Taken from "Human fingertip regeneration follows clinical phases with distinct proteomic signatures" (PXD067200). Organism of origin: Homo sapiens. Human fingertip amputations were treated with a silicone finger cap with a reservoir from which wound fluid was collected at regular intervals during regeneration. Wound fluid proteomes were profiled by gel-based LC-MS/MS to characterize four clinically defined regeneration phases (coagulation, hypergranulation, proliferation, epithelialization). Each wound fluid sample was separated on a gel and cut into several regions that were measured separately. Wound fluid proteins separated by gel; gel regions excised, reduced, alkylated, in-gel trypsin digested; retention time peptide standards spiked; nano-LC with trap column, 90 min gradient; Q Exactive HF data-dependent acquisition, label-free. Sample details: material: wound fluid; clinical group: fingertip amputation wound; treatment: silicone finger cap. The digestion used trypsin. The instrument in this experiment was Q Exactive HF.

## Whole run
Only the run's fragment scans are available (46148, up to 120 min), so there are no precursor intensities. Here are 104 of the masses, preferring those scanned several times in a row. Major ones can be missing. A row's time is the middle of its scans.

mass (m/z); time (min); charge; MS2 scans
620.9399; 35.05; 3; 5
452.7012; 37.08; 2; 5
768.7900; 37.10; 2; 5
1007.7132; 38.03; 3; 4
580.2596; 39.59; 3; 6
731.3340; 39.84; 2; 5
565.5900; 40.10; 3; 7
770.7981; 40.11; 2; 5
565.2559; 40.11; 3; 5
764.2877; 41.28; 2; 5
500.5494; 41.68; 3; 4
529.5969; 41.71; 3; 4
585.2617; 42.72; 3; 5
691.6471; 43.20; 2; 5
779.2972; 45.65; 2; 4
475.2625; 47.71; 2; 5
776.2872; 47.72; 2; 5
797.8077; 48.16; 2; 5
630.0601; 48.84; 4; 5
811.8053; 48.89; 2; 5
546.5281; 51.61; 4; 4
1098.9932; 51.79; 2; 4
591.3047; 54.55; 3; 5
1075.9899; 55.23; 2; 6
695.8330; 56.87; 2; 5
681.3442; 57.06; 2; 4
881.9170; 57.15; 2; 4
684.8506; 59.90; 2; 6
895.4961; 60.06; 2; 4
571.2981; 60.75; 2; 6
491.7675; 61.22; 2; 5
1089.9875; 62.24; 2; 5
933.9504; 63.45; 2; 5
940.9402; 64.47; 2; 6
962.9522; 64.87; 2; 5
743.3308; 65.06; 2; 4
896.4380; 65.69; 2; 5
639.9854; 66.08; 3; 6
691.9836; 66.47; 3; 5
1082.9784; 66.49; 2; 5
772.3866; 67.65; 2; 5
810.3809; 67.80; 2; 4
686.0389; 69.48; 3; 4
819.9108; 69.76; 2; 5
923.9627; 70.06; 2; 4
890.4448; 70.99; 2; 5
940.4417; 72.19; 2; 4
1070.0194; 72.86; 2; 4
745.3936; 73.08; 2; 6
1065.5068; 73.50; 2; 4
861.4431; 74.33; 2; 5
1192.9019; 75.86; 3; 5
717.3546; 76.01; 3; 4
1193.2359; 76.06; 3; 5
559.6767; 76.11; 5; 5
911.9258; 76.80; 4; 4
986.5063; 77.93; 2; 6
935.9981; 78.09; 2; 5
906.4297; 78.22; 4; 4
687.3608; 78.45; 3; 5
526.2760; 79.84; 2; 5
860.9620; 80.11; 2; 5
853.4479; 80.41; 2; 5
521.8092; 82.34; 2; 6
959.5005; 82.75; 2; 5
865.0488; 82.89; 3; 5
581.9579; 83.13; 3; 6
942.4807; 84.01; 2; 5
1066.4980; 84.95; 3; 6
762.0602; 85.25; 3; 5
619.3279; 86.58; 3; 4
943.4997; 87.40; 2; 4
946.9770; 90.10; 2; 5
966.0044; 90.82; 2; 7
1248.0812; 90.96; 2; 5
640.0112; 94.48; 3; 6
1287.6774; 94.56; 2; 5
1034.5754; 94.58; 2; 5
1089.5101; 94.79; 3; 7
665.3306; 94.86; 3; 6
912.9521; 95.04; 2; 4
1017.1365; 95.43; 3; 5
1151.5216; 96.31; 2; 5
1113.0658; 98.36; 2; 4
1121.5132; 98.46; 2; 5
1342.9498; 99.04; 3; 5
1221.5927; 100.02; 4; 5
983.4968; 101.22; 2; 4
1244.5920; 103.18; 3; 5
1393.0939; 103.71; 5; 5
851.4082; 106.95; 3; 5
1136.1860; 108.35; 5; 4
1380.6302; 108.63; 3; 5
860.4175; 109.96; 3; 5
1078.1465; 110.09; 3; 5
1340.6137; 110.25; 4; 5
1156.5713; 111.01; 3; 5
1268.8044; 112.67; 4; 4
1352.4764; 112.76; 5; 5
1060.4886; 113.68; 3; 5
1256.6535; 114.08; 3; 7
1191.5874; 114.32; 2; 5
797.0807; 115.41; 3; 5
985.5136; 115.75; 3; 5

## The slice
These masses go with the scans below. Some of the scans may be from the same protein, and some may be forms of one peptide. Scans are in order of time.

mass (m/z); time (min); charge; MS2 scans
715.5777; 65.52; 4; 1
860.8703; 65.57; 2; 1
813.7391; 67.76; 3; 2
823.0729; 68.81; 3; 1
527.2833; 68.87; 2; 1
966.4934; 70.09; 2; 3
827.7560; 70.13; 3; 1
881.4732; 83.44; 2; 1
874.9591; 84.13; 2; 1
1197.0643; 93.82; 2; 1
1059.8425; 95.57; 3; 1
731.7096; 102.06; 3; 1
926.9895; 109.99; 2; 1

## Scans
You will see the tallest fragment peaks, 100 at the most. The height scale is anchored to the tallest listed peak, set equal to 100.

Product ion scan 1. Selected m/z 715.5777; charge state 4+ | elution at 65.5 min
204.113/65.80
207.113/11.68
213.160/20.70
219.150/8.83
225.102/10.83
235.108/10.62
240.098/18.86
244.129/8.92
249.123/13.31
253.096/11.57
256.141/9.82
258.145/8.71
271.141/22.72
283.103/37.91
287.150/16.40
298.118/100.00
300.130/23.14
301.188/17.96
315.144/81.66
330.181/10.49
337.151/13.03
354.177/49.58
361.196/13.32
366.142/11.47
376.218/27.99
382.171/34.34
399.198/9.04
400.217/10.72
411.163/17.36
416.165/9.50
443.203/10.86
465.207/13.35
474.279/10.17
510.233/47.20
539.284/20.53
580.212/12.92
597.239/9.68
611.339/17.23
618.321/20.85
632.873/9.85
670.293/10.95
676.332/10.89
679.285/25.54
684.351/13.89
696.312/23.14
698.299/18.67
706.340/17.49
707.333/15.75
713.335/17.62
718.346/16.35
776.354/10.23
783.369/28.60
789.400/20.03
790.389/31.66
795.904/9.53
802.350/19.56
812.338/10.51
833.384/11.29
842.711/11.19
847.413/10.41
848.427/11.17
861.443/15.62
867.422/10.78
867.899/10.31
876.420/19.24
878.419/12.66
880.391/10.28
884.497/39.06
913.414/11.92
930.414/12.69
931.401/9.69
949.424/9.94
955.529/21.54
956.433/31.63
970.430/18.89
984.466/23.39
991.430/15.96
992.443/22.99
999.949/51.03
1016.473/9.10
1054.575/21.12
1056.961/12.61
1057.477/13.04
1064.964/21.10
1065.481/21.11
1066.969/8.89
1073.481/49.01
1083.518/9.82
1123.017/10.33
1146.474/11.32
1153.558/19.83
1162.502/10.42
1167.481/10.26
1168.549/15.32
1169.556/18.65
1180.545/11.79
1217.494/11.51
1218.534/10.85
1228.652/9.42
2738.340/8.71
Explained peaks: y3 +TQK at 376.218, y4 +Y at 539.284, y5 +H at 676.332, y6 +N at 790.389, y7 +H[Carbamidomethyl] at 984.466, y12 2+ at 783.369, y14 2+ +SV at 876.420, y15 2+ +C[Carbamidomethyl] at 956.433, y16 2+ +S at 999.949, y17 2+ +F at 1073.481, y18 2+ +V at 1123.017, b2 +WQ at 315.144, y2-NH3 at 258.145, y14-H2O 2+ at 867.422, y14-NH3 2+ at 867.899, y16-NH3 2+ at 991.430, y17-NH3 2+ at 1064.964, b2-NH3 at 298.118, b5-H2O at 597.239, b6-H2O at 696.312, b8-H2O at 930.414, b8-NH3 at 931.401, a2 at 287.150, internal GNV at 271.141
Proposed peptide: WQEGNVFSC[Carbamidomethyl]SVMHEALH[Carbamidomethyl]NHYTQK
Confidence in the match: long shot, 35%
Protein: Immunoglobulin heavy constant gamma 4 (IGHG4, P01861), if the peptide is right

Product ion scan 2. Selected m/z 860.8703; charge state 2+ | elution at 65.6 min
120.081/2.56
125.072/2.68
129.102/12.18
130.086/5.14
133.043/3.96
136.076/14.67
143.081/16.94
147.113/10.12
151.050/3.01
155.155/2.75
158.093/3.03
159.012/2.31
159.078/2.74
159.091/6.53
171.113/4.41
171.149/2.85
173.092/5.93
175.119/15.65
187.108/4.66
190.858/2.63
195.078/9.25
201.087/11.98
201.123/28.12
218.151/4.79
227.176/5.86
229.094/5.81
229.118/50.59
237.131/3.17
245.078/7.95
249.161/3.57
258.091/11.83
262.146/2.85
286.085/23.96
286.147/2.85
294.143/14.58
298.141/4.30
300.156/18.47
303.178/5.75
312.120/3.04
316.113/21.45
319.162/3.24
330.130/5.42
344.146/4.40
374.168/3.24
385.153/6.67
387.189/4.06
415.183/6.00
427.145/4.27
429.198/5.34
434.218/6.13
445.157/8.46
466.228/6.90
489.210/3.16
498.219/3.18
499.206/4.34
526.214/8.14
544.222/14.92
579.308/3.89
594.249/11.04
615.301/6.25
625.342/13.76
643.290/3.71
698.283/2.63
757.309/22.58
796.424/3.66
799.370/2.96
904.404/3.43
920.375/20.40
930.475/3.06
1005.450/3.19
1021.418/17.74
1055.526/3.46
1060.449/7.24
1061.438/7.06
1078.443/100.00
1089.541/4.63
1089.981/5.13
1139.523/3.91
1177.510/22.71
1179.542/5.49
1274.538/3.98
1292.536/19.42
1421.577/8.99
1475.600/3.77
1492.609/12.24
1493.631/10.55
Explained peaks: y8 at 1021.418, y9 +G at 1078.443, y10 +V at 1177.510, y11 +D at 1292.536, y12 +E at 1421.577, y13 +A at 1492.609, b2 +VE at 229.118, b3 +A at 300.156, b4 +E at 429.198, b5 +D at 544.222, b6 +V at 643.290, b8 +GV at 799.370, y2-H2O at 159.078, y11-H2O at 1274.538, y13-NH3 at 1475.600, b5-H2O at 526.214, a2 at 201.123, a6 at 615.301, internal EA-CO at 173.092, internal EA at 201.087, internal ED at 245.078, internal EAE-H2O at 312.120, internal AED at 316.113, internal EAE at 330.130, internal EDV at 344.146, internal AEDV at 415.183, internal EAED at 445.157, C(cam) immonium at 133.043, Y immonium at 136.076
Proposed peptide: VEAEDVGVYYC[Carbamidomethyl]MQGT
Confidence in the match: very likely, 90%
Protein: Immunoglobulin kappa variable 2D-30 (IGKV2D-30, A0A075B6S6) (or a close relative)

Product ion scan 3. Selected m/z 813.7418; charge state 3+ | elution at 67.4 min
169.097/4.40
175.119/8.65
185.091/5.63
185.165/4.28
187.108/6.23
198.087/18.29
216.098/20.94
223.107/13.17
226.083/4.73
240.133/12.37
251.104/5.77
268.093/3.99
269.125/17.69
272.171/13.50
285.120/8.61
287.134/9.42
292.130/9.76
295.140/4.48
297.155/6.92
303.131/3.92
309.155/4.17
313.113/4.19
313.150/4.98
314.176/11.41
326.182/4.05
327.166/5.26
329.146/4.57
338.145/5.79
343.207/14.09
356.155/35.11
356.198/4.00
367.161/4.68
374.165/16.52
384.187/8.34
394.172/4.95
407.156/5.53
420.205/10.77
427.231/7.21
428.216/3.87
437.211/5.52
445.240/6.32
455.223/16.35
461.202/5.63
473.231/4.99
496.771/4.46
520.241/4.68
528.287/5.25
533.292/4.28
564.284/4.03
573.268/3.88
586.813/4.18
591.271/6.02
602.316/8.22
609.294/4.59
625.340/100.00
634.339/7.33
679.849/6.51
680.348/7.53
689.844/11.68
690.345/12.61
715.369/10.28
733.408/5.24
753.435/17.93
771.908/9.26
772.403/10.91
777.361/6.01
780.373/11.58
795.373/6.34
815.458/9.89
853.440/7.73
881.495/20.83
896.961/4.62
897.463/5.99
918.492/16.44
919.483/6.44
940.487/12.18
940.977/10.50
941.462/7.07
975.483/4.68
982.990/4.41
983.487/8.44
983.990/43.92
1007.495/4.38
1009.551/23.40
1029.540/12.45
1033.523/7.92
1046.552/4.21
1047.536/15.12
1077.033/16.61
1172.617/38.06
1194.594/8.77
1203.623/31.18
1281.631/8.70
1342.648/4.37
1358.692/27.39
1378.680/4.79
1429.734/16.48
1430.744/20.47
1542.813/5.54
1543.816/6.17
Explained peaks: y1 +R at 175.119, y2 +P at 272.171, y3 +A at 343.207, y5 +GQ at 528.287, y6 +P at 625.340, y7 +K at 753.435, y8 +Q at 881.495, y9 +Q at 1009.551, y10 +Y at 1172.617, y10 2+ at 586.813, y11 +W at 1358.692, y11 2+ at 679.849, y12 +A at 1429.734, y12 2+ at 715.369, y13 +L at 1542.813, y13 2+ at 771.908, y14 2+ +Y at 853.440, y15 2+ +S at 896.961, y16 2+ +S at 940.487, y17 2+ +S at 983.990, y18 2+ +V at 1033.523, y19 2+ +S at 1077.033, b3 +ASQ at 287.134, b4 +S at 374.165, b5 +V at 473.231, y3-NH3 at 326.182, y9-NH3 2+ at 496.771, y17-NH3 2+ at 975.483, b3-H2O at 269.125, b4-H2O at 356.155, b5-H2O at 455.223, a5 at 445.240, internal AP at 169.097, internal SV at 187.108, internal SQ-H2O at 198.087, internal SQ at 216.098, internal SY-CO at 223.107, internal SY at 251.104, internal SQS-H2O at 285.120, internal YQ at 292.130, internal QAP at 297.155, internal SQS at 303.131, y11 2+ iso1 at 680.348, y13 2+ iso1 at 772.403, y15 2+ iso1 at 897.463, y12 iso1 at 1430.744, y13 iso1 at 1543.816
Proposed peptide: ASQSVSSSYLAWYQQKPGQAPR
Confidence in the match: near certain, 99%
Protein: Immunoglobulin kappa variable 3-20 (IGKV3-20, P01619)

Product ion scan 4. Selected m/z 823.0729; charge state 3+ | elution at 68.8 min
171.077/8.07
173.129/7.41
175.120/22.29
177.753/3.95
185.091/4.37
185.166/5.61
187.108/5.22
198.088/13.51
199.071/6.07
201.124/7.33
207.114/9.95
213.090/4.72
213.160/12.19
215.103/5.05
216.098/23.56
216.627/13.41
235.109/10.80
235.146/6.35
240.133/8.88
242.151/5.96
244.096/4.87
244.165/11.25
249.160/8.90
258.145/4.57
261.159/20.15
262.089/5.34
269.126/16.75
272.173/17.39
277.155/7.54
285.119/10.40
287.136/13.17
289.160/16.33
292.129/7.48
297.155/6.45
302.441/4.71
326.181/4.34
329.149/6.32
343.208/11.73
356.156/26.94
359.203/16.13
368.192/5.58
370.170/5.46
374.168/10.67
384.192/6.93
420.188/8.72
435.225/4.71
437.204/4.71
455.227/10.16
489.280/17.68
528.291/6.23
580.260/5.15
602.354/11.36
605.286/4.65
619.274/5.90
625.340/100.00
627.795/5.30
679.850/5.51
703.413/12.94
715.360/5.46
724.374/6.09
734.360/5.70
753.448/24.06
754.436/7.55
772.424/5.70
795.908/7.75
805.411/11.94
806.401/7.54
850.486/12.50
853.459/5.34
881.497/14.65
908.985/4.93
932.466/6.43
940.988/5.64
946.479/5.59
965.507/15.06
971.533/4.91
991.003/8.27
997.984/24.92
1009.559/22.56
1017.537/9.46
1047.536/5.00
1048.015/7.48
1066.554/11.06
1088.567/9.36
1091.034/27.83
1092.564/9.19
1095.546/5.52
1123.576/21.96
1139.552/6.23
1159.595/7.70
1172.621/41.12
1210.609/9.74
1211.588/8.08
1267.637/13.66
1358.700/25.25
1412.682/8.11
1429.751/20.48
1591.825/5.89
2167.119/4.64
Explained peaks: y1 +R at 175.120, y2 +P at 272.173, y3 +A at 343.208, y5 +GQ at 528.291, y6 +P at 625.340, y7 +K at 753.448, y8 +Q at 881.497, y9 +Q at 1009.559, y10 +Y at 1172.621, y11 +W at 1358.700, y11 2+ at 679.850, y12 +A at 1429.751, y12 2+ at 715.360, y14 2+ +YL at 853.459, y17 2+ +S[Formyl]SS at 997.984, y18 2+ +V at 1047.536, y19 2+ +S at 1091.034, b3 +ASQ at 287.136, b4 +S at 374.168, y3-NH3 at 326.181, y12-NH3 at 1412.682, b3-H2O at 269.126, b4-H2O at 356.156, b5-H2O at 455.227, internal SV at 187.108, internal SQ-H2O at 198.088, internal VS[Formyl] at 215.103, internal SQ at 216.098, internal YL-CO at 249.160, internal YL at 277.155, internal YQ at 292.129, internal QAP at 297.155, internal YQQ at 420.188, internal SYLA at 435.225
Proposed peptide: ASQSVS[Formyl]SSYLAWYQQKPGQAPR
Confidence in the match: long shot, 30%
Alternative assignments: ASQSVSSS[Formyl]YLAWYQQKPGQAPR [long shot, 30%]; ASQSVSS[Formyl]SYLAWYQQKPGQAPR [long shot, 30%]
The doubt is over which residue is modified.
Protein: Immunoglobulin kappa variable 3-20 (IGKV3-20, P01619)

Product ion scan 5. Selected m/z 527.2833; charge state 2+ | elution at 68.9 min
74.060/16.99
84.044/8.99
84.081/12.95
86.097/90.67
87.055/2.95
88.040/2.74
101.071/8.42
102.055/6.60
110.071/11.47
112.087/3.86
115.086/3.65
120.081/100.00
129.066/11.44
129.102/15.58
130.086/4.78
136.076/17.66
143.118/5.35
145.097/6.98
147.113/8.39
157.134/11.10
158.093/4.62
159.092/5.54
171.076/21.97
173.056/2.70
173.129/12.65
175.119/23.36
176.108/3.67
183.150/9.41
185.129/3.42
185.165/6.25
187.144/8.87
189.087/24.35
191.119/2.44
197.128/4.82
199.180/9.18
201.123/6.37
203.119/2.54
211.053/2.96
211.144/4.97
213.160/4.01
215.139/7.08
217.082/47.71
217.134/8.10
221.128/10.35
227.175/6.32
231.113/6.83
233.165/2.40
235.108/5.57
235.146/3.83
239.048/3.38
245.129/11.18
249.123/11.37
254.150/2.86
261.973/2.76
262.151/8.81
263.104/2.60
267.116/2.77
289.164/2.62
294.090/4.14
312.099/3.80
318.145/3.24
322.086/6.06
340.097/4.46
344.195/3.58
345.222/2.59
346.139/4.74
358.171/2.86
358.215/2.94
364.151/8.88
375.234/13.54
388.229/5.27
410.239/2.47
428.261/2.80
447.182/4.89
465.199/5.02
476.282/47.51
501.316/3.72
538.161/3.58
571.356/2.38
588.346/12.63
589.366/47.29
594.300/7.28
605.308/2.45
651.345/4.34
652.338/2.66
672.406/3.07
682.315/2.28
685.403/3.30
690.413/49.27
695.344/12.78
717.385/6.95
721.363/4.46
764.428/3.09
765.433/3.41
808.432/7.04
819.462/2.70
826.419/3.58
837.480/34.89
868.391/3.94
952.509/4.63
Explained peaks: y1 +R at 175.119, y2 +S at 262.151, y3 +I at 375.234, y4 +T at 476.282, y5 +L at 589.366, y6 +T at 690.413, y7 +F at 837.480, y8 +D at 952.509, b2 +TD at 217.082, b3 +F at 364.151, b4 +T at 465.199, y1-NH3 at 158.093, y5-H2O at 571.356, y6-H2O at 672.406, y7-H2O 2+ at 410.239, b3-H2O at 346.139, a1 at 74.060, a2 at 189.087, internal IS-CO at 173.129, internal TL-CO at 187.144, internal TL-H2O at 197.128, internal IS at 201.123, internal TL at 215.139, internal FT-CO at 221.128, internal FT-H2O at 231.113, internal DF-CO at 235.108, internal FT at 249.123, internal DF at 263.104, L/I immonium at 86.097, D immonium at 88.040, R-NH3 immonium at 112.087, F immonium at 120.081
Proposed peptide: TDFTLTISR
Confidence in the match: near certain, 99%
Protein: Immunoglobulin kappa variable 3-20 (IGKV3-20, P01619) (or a close relative)

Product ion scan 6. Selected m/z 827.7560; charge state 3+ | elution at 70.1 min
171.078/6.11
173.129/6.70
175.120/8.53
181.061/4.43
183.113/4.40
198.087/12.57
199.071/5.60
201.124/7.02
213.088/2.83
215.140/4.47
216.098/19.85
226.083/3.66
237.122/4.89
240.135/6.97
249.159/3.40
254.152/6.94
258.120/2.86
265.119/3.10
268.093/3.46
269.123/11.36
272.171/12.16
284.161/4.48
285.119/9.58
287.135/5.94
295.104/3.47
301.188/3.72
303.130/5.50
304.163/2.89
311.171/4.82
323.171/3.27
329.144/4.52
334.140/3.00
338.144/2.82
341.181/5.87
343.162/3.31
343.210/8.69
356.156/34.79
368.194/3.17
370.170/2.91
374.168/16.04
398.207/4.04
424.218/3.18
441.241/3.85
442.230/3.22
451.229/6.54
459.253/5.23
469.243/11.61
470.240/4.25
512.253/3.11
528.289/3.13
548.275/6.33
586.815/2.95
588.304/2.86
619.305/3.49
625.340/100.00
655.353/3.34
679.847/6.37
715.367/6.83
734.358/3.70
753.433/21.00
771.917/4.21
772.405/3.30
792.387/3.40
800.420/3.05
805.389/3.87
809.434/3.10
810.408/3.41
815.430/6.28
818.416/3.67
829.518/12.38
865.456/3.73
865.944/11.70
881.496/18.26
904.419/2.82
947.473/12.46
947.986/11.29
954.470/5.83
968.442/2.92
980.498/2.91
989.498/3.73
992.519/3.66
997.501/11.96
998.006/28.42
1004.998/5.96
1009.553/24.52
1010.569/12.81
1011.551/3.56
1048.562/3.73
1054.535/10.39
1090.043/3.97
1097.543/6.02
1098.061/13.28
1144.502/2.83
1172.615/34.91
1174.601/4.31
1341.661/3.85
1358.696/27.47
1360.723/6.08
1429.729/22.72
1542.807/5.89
Explained peaks: no ion series assigned
Proposed peptide: no peptide assigned

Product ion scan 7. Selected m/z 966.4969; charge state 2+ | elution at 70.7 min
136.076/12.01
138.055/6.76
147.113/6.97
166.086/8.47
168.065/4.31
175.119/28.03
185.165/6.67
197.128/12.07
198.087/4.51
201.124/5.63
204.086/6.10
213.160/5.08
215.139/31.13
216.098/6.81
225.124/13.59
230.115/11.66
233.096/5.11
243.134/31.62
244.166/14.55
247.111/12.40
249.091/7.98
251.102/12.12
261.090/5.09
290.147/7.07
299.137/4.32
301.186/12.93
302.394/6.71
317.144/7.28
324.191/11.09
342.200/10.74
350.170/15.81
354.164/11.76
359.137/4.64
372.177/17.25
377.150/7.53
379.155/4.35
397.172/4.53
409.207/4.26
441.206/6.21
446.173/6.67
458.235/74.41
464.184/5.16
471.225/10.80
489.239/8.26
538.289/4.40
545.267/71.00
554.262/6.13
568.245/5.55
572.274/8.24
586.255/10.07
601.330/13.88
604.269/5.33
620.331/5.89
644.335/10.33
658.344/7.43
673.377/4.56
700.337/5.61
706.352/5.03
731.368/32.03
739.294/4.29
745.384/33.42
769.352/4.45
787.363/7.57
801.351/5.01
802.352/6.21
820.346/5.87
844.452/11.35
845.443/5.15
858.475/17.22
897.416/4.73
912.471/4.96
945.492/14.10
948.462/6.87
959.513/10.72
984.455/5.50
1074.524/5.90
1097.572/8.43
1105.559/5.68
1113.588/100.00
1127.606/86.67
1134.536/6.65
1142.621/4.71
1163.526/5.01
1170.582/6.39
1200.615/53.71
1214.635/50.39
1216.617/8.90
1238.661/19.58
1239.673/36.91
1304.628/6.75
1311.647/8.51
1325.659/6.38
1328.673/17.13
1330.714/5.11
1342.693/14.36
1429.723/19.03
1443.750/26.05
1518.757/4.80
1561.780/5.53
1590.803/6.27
Explained peaks: y1 +R at 175.119, y4 +PGE at 458.235, y5 +S at 545.267, y6 +L at 658.344, y7 +S at 745.384, y8 +L at 858.475, y9 +T at 959.513, y11 +PA at 1127.606, y12 +S at 1214.635, y13 +Q at 1342.693, y14 +T at 1443.750, y15 +M[Oxidation] at 1590.803, y16 2+ +V at 845.443, b2 +EI at 243.134, b3 +V at 342.200, b4 +M[Oxidation] at 489.239, b10 at 1074.524, y4-NH3 at 441.206, y13-NH3 at 1325.659, b2-H2O at 225.124, b3-H2O at 324.191, b4-H2O at 471.225, b5-H2O at 572.274, b6-H2O at 700.337, b7-H2O at 787.363, b11-NH3 at 1170.582, a2 at 215.139, internal IV-CO at 185.165, internal QS-H2O at 198.087, internal LS at 201.124, internal IV at 213.160, internal QS at 216.098, internal TQ at 230.115, internal VM[Oxidation] at 247.111, internal M[Oxidation]T at 249.091, internal TQS-H2O at 299.137, internal TQS at 317.144, internal M[Oxidation]TQ-H2O at 359.137, internal M[Oxidation]TQ at 377.150, internal M[Oxidation]TQS at 464.184
Proposed peptide: EIVM[Oxidation]TQSPATLSLSPGER
Confidence in the match: very likely, 90%
Protein: Immunoglobulin kappa variable 3D-7 (IGKV3D-7, A0A0C4DH55)

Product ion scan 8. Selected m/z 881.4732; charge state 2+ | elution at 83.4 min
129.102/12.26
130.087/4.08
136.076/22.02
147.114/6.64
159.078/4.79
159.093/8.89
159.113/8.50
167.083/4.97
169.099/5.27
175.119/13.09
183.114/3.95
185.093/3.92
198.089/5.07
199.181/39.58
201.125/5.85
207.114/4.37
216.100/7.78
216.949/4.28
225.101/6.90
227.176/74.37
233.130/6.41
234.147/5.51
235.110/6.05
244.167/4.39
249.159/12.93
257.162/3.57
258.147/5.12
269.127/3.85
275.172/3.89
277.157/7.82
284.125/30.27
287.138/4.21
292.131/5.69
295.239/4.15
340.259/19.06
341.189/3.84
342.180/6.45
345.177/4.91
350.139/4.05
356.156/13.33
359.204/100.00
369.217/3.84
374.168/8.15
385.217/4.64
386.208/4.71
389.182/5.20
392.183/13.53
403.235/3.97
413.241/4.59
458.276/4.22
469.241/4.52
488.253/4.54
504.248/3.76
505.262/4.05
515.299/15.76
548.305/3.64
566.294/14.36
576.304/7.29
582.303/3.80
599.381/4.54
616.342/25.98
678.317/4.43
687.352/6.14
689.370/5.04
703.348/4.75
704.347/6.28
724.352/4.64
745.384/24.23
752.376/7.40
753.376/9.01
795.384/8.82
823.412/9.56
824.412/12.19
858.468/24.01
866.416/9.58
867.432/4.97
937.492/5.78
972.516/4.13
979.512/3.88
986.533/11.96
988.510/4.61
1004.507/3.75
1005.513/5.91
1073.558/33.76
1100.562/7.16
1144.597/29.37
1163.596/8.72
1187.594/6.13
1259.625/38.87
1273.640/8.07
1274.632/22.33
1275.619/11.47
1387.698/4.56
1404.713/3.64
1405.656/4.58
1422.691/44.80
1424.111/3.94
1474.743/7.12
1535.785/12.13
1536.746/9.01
Explained peaks: no ion series assigned
Proposed peptide: unassigned

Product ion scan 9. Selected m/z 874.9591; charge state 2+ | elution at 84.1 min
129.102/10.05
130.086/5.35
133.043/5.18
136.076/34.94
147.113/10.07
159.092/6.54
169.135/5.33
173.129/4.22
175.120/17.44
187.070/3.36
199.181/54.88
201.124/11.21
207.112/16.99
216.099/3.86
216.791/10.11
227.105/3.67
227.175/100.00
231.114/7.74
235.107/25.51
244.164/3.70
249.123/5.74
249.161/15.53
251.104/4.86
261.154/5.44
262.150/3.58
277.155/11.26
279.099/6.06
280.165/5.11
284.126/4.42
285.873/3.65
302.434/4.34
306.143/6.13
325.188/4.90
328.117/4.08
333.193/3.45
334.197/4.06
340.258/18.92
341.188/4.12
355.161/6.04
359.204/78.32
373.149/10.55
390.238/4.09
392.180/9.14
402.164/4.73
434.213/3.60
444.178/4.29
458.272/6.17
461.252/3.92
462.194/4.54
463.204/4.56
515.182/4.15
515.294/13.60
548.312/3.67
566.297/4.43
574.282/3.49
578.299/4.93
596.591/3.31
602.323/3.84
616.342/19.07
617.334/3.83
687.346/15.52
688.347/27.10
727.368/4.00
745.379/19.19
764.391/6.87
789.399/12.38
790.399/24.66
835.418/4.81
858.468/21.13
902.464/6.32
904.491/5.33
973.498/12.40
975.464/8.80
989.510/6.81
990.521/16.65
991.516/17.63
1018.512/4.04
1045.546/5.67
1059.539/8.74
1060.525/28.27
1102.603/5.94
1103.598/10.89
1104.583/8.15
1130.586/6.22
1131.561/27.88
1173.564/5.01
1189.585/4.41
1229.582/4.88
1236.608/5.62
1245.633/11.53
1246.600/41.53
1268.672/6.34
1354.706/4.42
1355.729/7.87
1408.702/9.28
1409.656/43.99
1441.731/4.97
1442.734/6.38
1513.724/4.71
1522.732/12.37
Explained peaks: y1 +R at 175.120, y2 +S at 262.150, y3 +P at 359.204, y4 +V at 458.272, y5 +G at 515.294, y6 +T at 616.342, y7 +E at 745.379, y8 +L at 858.468, y9 +N[Deamidated] at 973.498, y10 +S at 1060.525, y11 +A at 1131.561, y11 2+ at 566.297, y12 +D at 1246.600, y13 +Y at 1409.656, y14 +I at 1522.732, b2 +LL at 227.175, b3 +I at 340.258, y3-H2O at 341.188, y7-H2O at 727.368, y12-NH3 at 1229.582, a2 at 199.181, internal DA at 187.070, internal IY-CO at 249.161, internal YD-CO at 251.104, internal IY at 277.155, internal YD at 279.099, internal LIY at 390.238, internal IYD at 392.180, Y immonium at 136.076
Proposed peptide: LLIYDASN[Deamidated]LETGVPSR
Confidence in the match: near certain, 99%
Protein: Immunoglobulin kappa variable 1-33 (IGKV1-33, P01594)

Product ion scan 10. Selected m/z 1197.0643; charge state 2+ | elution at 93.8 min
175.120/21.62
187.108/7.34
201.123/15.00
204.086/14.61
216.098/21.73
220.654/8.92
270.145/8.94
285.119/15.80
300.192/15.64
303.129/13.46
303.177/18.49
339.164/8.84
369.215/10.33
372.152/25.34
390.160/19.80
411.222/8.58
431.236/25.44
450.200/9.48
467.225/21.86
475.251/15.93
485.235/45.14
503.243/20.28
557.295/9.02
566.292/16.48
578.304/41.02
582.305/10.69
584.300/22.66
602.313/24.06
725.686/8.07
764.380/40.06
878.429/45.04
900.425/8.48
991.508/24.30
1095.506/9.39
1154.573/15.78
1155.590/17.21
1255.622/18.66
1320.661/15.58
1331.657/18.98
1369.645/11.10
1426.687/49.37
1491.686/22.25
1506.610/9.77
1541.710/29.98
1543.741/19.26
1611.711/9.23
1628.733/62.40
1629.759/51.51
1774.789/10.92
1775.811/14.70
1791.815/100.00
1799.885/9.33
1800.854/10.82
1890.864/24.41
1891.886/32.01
Explained peaks: y1 +R at 175.120, y2 +Q at 303.177, y3 +Q at 431.236, y4 +F at 578.304, y5 +W at 764.380, y6 +N at 878.429, y7 +L at 991.508, y8 +Y at 1154.573, y9 +T at 1255.622, y10 +N at 1369.645, y11 +G at 1426.687, y12 +D at 1541.710, y13 +S at 1628.733, y14 +Y at 1791.815, y15 +V at 1890.864, b3 +SSQ at 303.129, b4 +S at 390.160, b5 +L at 503.243, b6 +V at 602.313, b15 at 1629.759, y14-NH3 at 1774.789, b3-H2O at 285.119, b4-H2O at 372.152, b5-H2O at 485.235, b6-H2O at 584.300, b15-H2O at 1611.711, a5 at 475.251, internal SL at 201.123, internal SQ at 216.098, internal SLV at 300.192
Proposed peptide: SSQSLVYSDGNTYLNWFQQR
Confidence in the match: near certain, 99%
Protein: Immunoglobulin kappa variable 2D-30 (IGKV2D-30, A0A075B6S6) (or a close relative)

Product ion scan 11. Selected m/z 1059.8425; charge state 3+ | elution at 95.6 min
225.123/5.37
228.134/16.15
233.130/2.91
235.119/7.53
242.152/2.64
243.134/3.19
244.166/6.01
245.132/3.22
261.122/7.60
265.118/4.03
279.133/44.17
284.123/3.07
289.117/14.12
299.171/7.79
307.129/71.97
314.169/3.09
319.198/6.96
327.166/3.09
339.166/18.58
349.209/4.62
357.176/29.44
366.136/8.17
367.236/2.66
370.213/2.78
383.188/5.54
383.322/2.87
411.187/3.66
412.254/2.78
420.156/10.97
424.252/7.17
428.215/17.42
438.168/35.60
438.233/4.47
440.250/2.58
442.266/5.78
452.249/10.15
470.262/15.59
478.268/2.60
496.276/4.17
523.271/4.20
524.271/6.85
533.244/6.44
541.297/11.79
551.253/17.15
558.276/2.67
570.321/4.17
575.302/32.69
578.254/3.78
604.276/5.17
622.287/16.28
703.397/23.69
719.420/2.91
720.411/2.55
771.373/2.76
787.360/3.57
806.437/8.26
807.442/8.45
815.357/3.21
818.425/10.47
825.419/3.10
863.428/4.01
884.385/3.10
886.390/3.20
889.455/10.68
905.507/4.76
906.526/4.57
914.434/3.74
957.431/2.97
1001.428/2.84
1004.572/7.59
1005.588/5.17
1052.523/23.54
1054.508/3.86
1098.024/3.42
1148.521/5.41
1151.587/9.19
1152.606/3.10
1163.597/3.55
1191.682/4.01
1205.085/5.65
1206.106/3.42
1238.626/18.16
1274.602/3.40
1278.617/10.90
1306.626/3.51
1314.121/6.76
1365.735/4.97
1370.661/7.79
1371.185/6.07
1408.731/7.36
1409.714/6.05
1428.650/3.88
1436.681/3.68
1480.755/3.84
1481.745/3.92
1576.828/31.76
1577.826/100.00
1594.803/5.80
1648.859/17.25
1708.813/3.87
Explained peaks: y3 +TTK at 349.209, y5 +PE at 575.302, y6 +K at 703.397, y7 +D at 818.425, y8 +A at 889.455, y9 +Y at 1052.523, y10 +V at 1151.587, y11 +S at 1238.626, y13 +GL at 1408.731, y14 +W at 1594.803, y19 2+ at 1098.024, y21 2+ +DV at 1205.085, y22 2+ +F at 1278.617, y23 2+ +A at 1314.121, y24 2+ +L at 1370.661, b2 +[Acetyl]-TY at 307.129, b3 +M at 438.168, b4 +L at 551.253, b5 +A at 622.287, b7 +FD at 884.385, y5-NH3 at 558.276, b2-H2O at 289.117, b3-H2O at 420.156, b4-H2O at 533.244, b5-H2O at 604.276, b18-H2O 2+ at 1054.508, a2 at 279.133, internal ML at 245.132
Proposed peptide: [Acetyl]-TYMLAFDVNDEKNWGLSVYADKPETTK
Confidence in the match: very likely, 90%
Protein: Alpha-1-acid glycoprotein 1 (ORM1, P02763)

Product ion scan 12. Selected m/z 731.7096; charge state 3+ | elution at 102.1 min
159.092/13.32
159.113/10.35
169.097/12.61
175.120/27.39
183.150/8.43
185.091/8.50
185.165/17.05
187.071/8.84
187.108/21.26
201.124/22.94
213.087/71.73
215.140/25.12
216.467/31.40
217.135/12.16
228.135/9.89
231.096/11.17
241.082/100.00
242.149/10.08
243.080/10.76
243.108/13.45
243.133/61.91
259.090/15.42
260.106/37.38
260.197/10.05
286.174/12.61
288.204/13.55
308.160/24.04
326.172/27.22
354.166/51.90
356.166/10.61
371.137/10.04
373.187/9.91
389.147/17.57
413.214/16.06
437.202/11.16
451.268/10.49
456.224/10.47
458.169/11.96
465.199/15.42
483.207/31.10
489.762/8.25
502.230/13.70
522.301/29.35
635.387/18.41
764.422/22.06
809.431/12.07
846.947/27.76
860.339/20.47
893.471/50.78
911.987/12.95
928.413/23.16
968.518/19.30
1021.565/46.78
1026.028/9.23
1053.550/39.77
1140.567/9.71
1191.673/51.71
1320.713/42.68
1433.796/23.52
Explained peaks: y1 +R at 175.120, y3 +LY at 451.268, y4 +A at 522.301, y5 2+ +E at 326.172, y6 +I at 764.422, y7 +E at 893.471, b2 +EI at 243.133, a2 at 215.140
Proposed peptide: EISELQSQQKQEIEALYR picked at isotope +1
Confidence in the match: toss-up, 50%
Alternative assignments: EISELQSQ[Deamidated]QKQEIEALYR [long shot, 5%]; EISELQ[Deamidated]SQQKQEIEALYR [long shot, 5%]; EISELQSQQ[Deamidated]KQEIEALYR [long shot, 5%]
The extra dalton could be deamidation or an isotope peak.
Protein: Serine/threonine-protein kinase WNK2 (WNK2, Q9Y3S1), if the peptide is right

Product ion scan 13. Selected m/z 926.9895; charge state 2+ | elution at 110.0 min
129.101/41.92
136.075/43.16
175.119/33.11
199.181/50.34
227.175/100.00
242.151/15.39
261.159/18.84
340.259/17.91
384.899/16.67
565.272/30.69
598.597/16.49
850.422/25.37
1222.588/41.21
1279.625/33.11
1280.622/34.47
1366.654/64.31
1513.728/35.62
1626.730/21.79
Explained peaks: y1 +R at 175.119, y4 +FQD at 565.272, y6 +WV at 850.422, y9 +PQF at 1222.588, y10 +G at 1279.625, y11 +S at 1366.654, y12 +F at 1513.728, b2 +IL at 227.175, b3 +L at 340.259, a2 at 199.181, internal LF at 261.159, y10 iso1 at 1280.622
Proposed peptide: ILLFSGPQFWVFQDR
Confidence in the match: near certain, 99%
Protein: Matrix metalloproteinase-25 (MMP25, Q9NPA2)

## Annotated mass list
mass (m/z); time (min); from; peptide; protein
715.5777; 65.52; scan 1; WQEGNVFSC[Carbamidomethyl]SVMHEALH[Carbamidomethyl]NHYTQK (only a guess); IGHG4, if the peptide is right
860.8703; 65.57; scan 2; VEAEDVGVYYC[Carbamidomethyl]MQGT; IGKV2D-30 (or a close relative)
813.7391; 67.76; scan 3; ASQSVSSSYLAWYQQKPGQAPR; IGKV3-20
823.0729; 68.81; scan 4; ASQSVS[Formyl]SSYLAWYQQKPGQAPR (site uncertain); IGKV3-20
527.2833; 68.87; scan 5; TDFTLTISR; IGKV3-20 (or a close relative)
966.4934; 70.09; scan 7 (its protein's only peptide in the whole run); EIVM[Oxidation]TQSPATLSLSPGER; IGKV3D-7 (rests on one peptide)
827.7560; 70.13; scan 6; no label; -
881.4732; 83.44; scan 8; no label; -
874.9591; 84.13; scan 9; LLIYDASN[Deamidated]LETGVPSR; IGKV1-33
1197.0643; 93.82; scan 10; SSQSLVYSDGNTYLNWFQQR; IGKV2D-30 (or a close relative)
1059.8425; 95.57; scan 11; [Acetyl]-TYMLAFDVNDEKNWGLSVYADKPETTK; ORM1
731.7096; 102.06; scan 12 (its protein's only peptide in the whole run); EISELQSQQKQEIEALYR picked at isotope +1 (uncertain); WNK2, if the peptide is right (rests on one peptide)
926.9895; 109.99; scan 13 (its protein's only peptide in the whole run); ILLFSGPQFWVFQDR; MMP25 (rests on one peptide)

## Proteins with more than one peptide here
- Scans 2 and 10: 2 peptides of Immunoglobulin kappa variable 2D-30 (IGKV2D-30, A0A075B6S6). These scans cover residues 45-64 and 103-117 of its 120 residues. Each could also come from a close relative.
- Scans 3, 4 and 5: 2 peptides of Immunoglobulin kappa variable 3-20 (IGKV3-20, P01619). These scans cover residues 45-66 and 90-98 of its 116 residues. 1 of the peptides could also come from a close relative.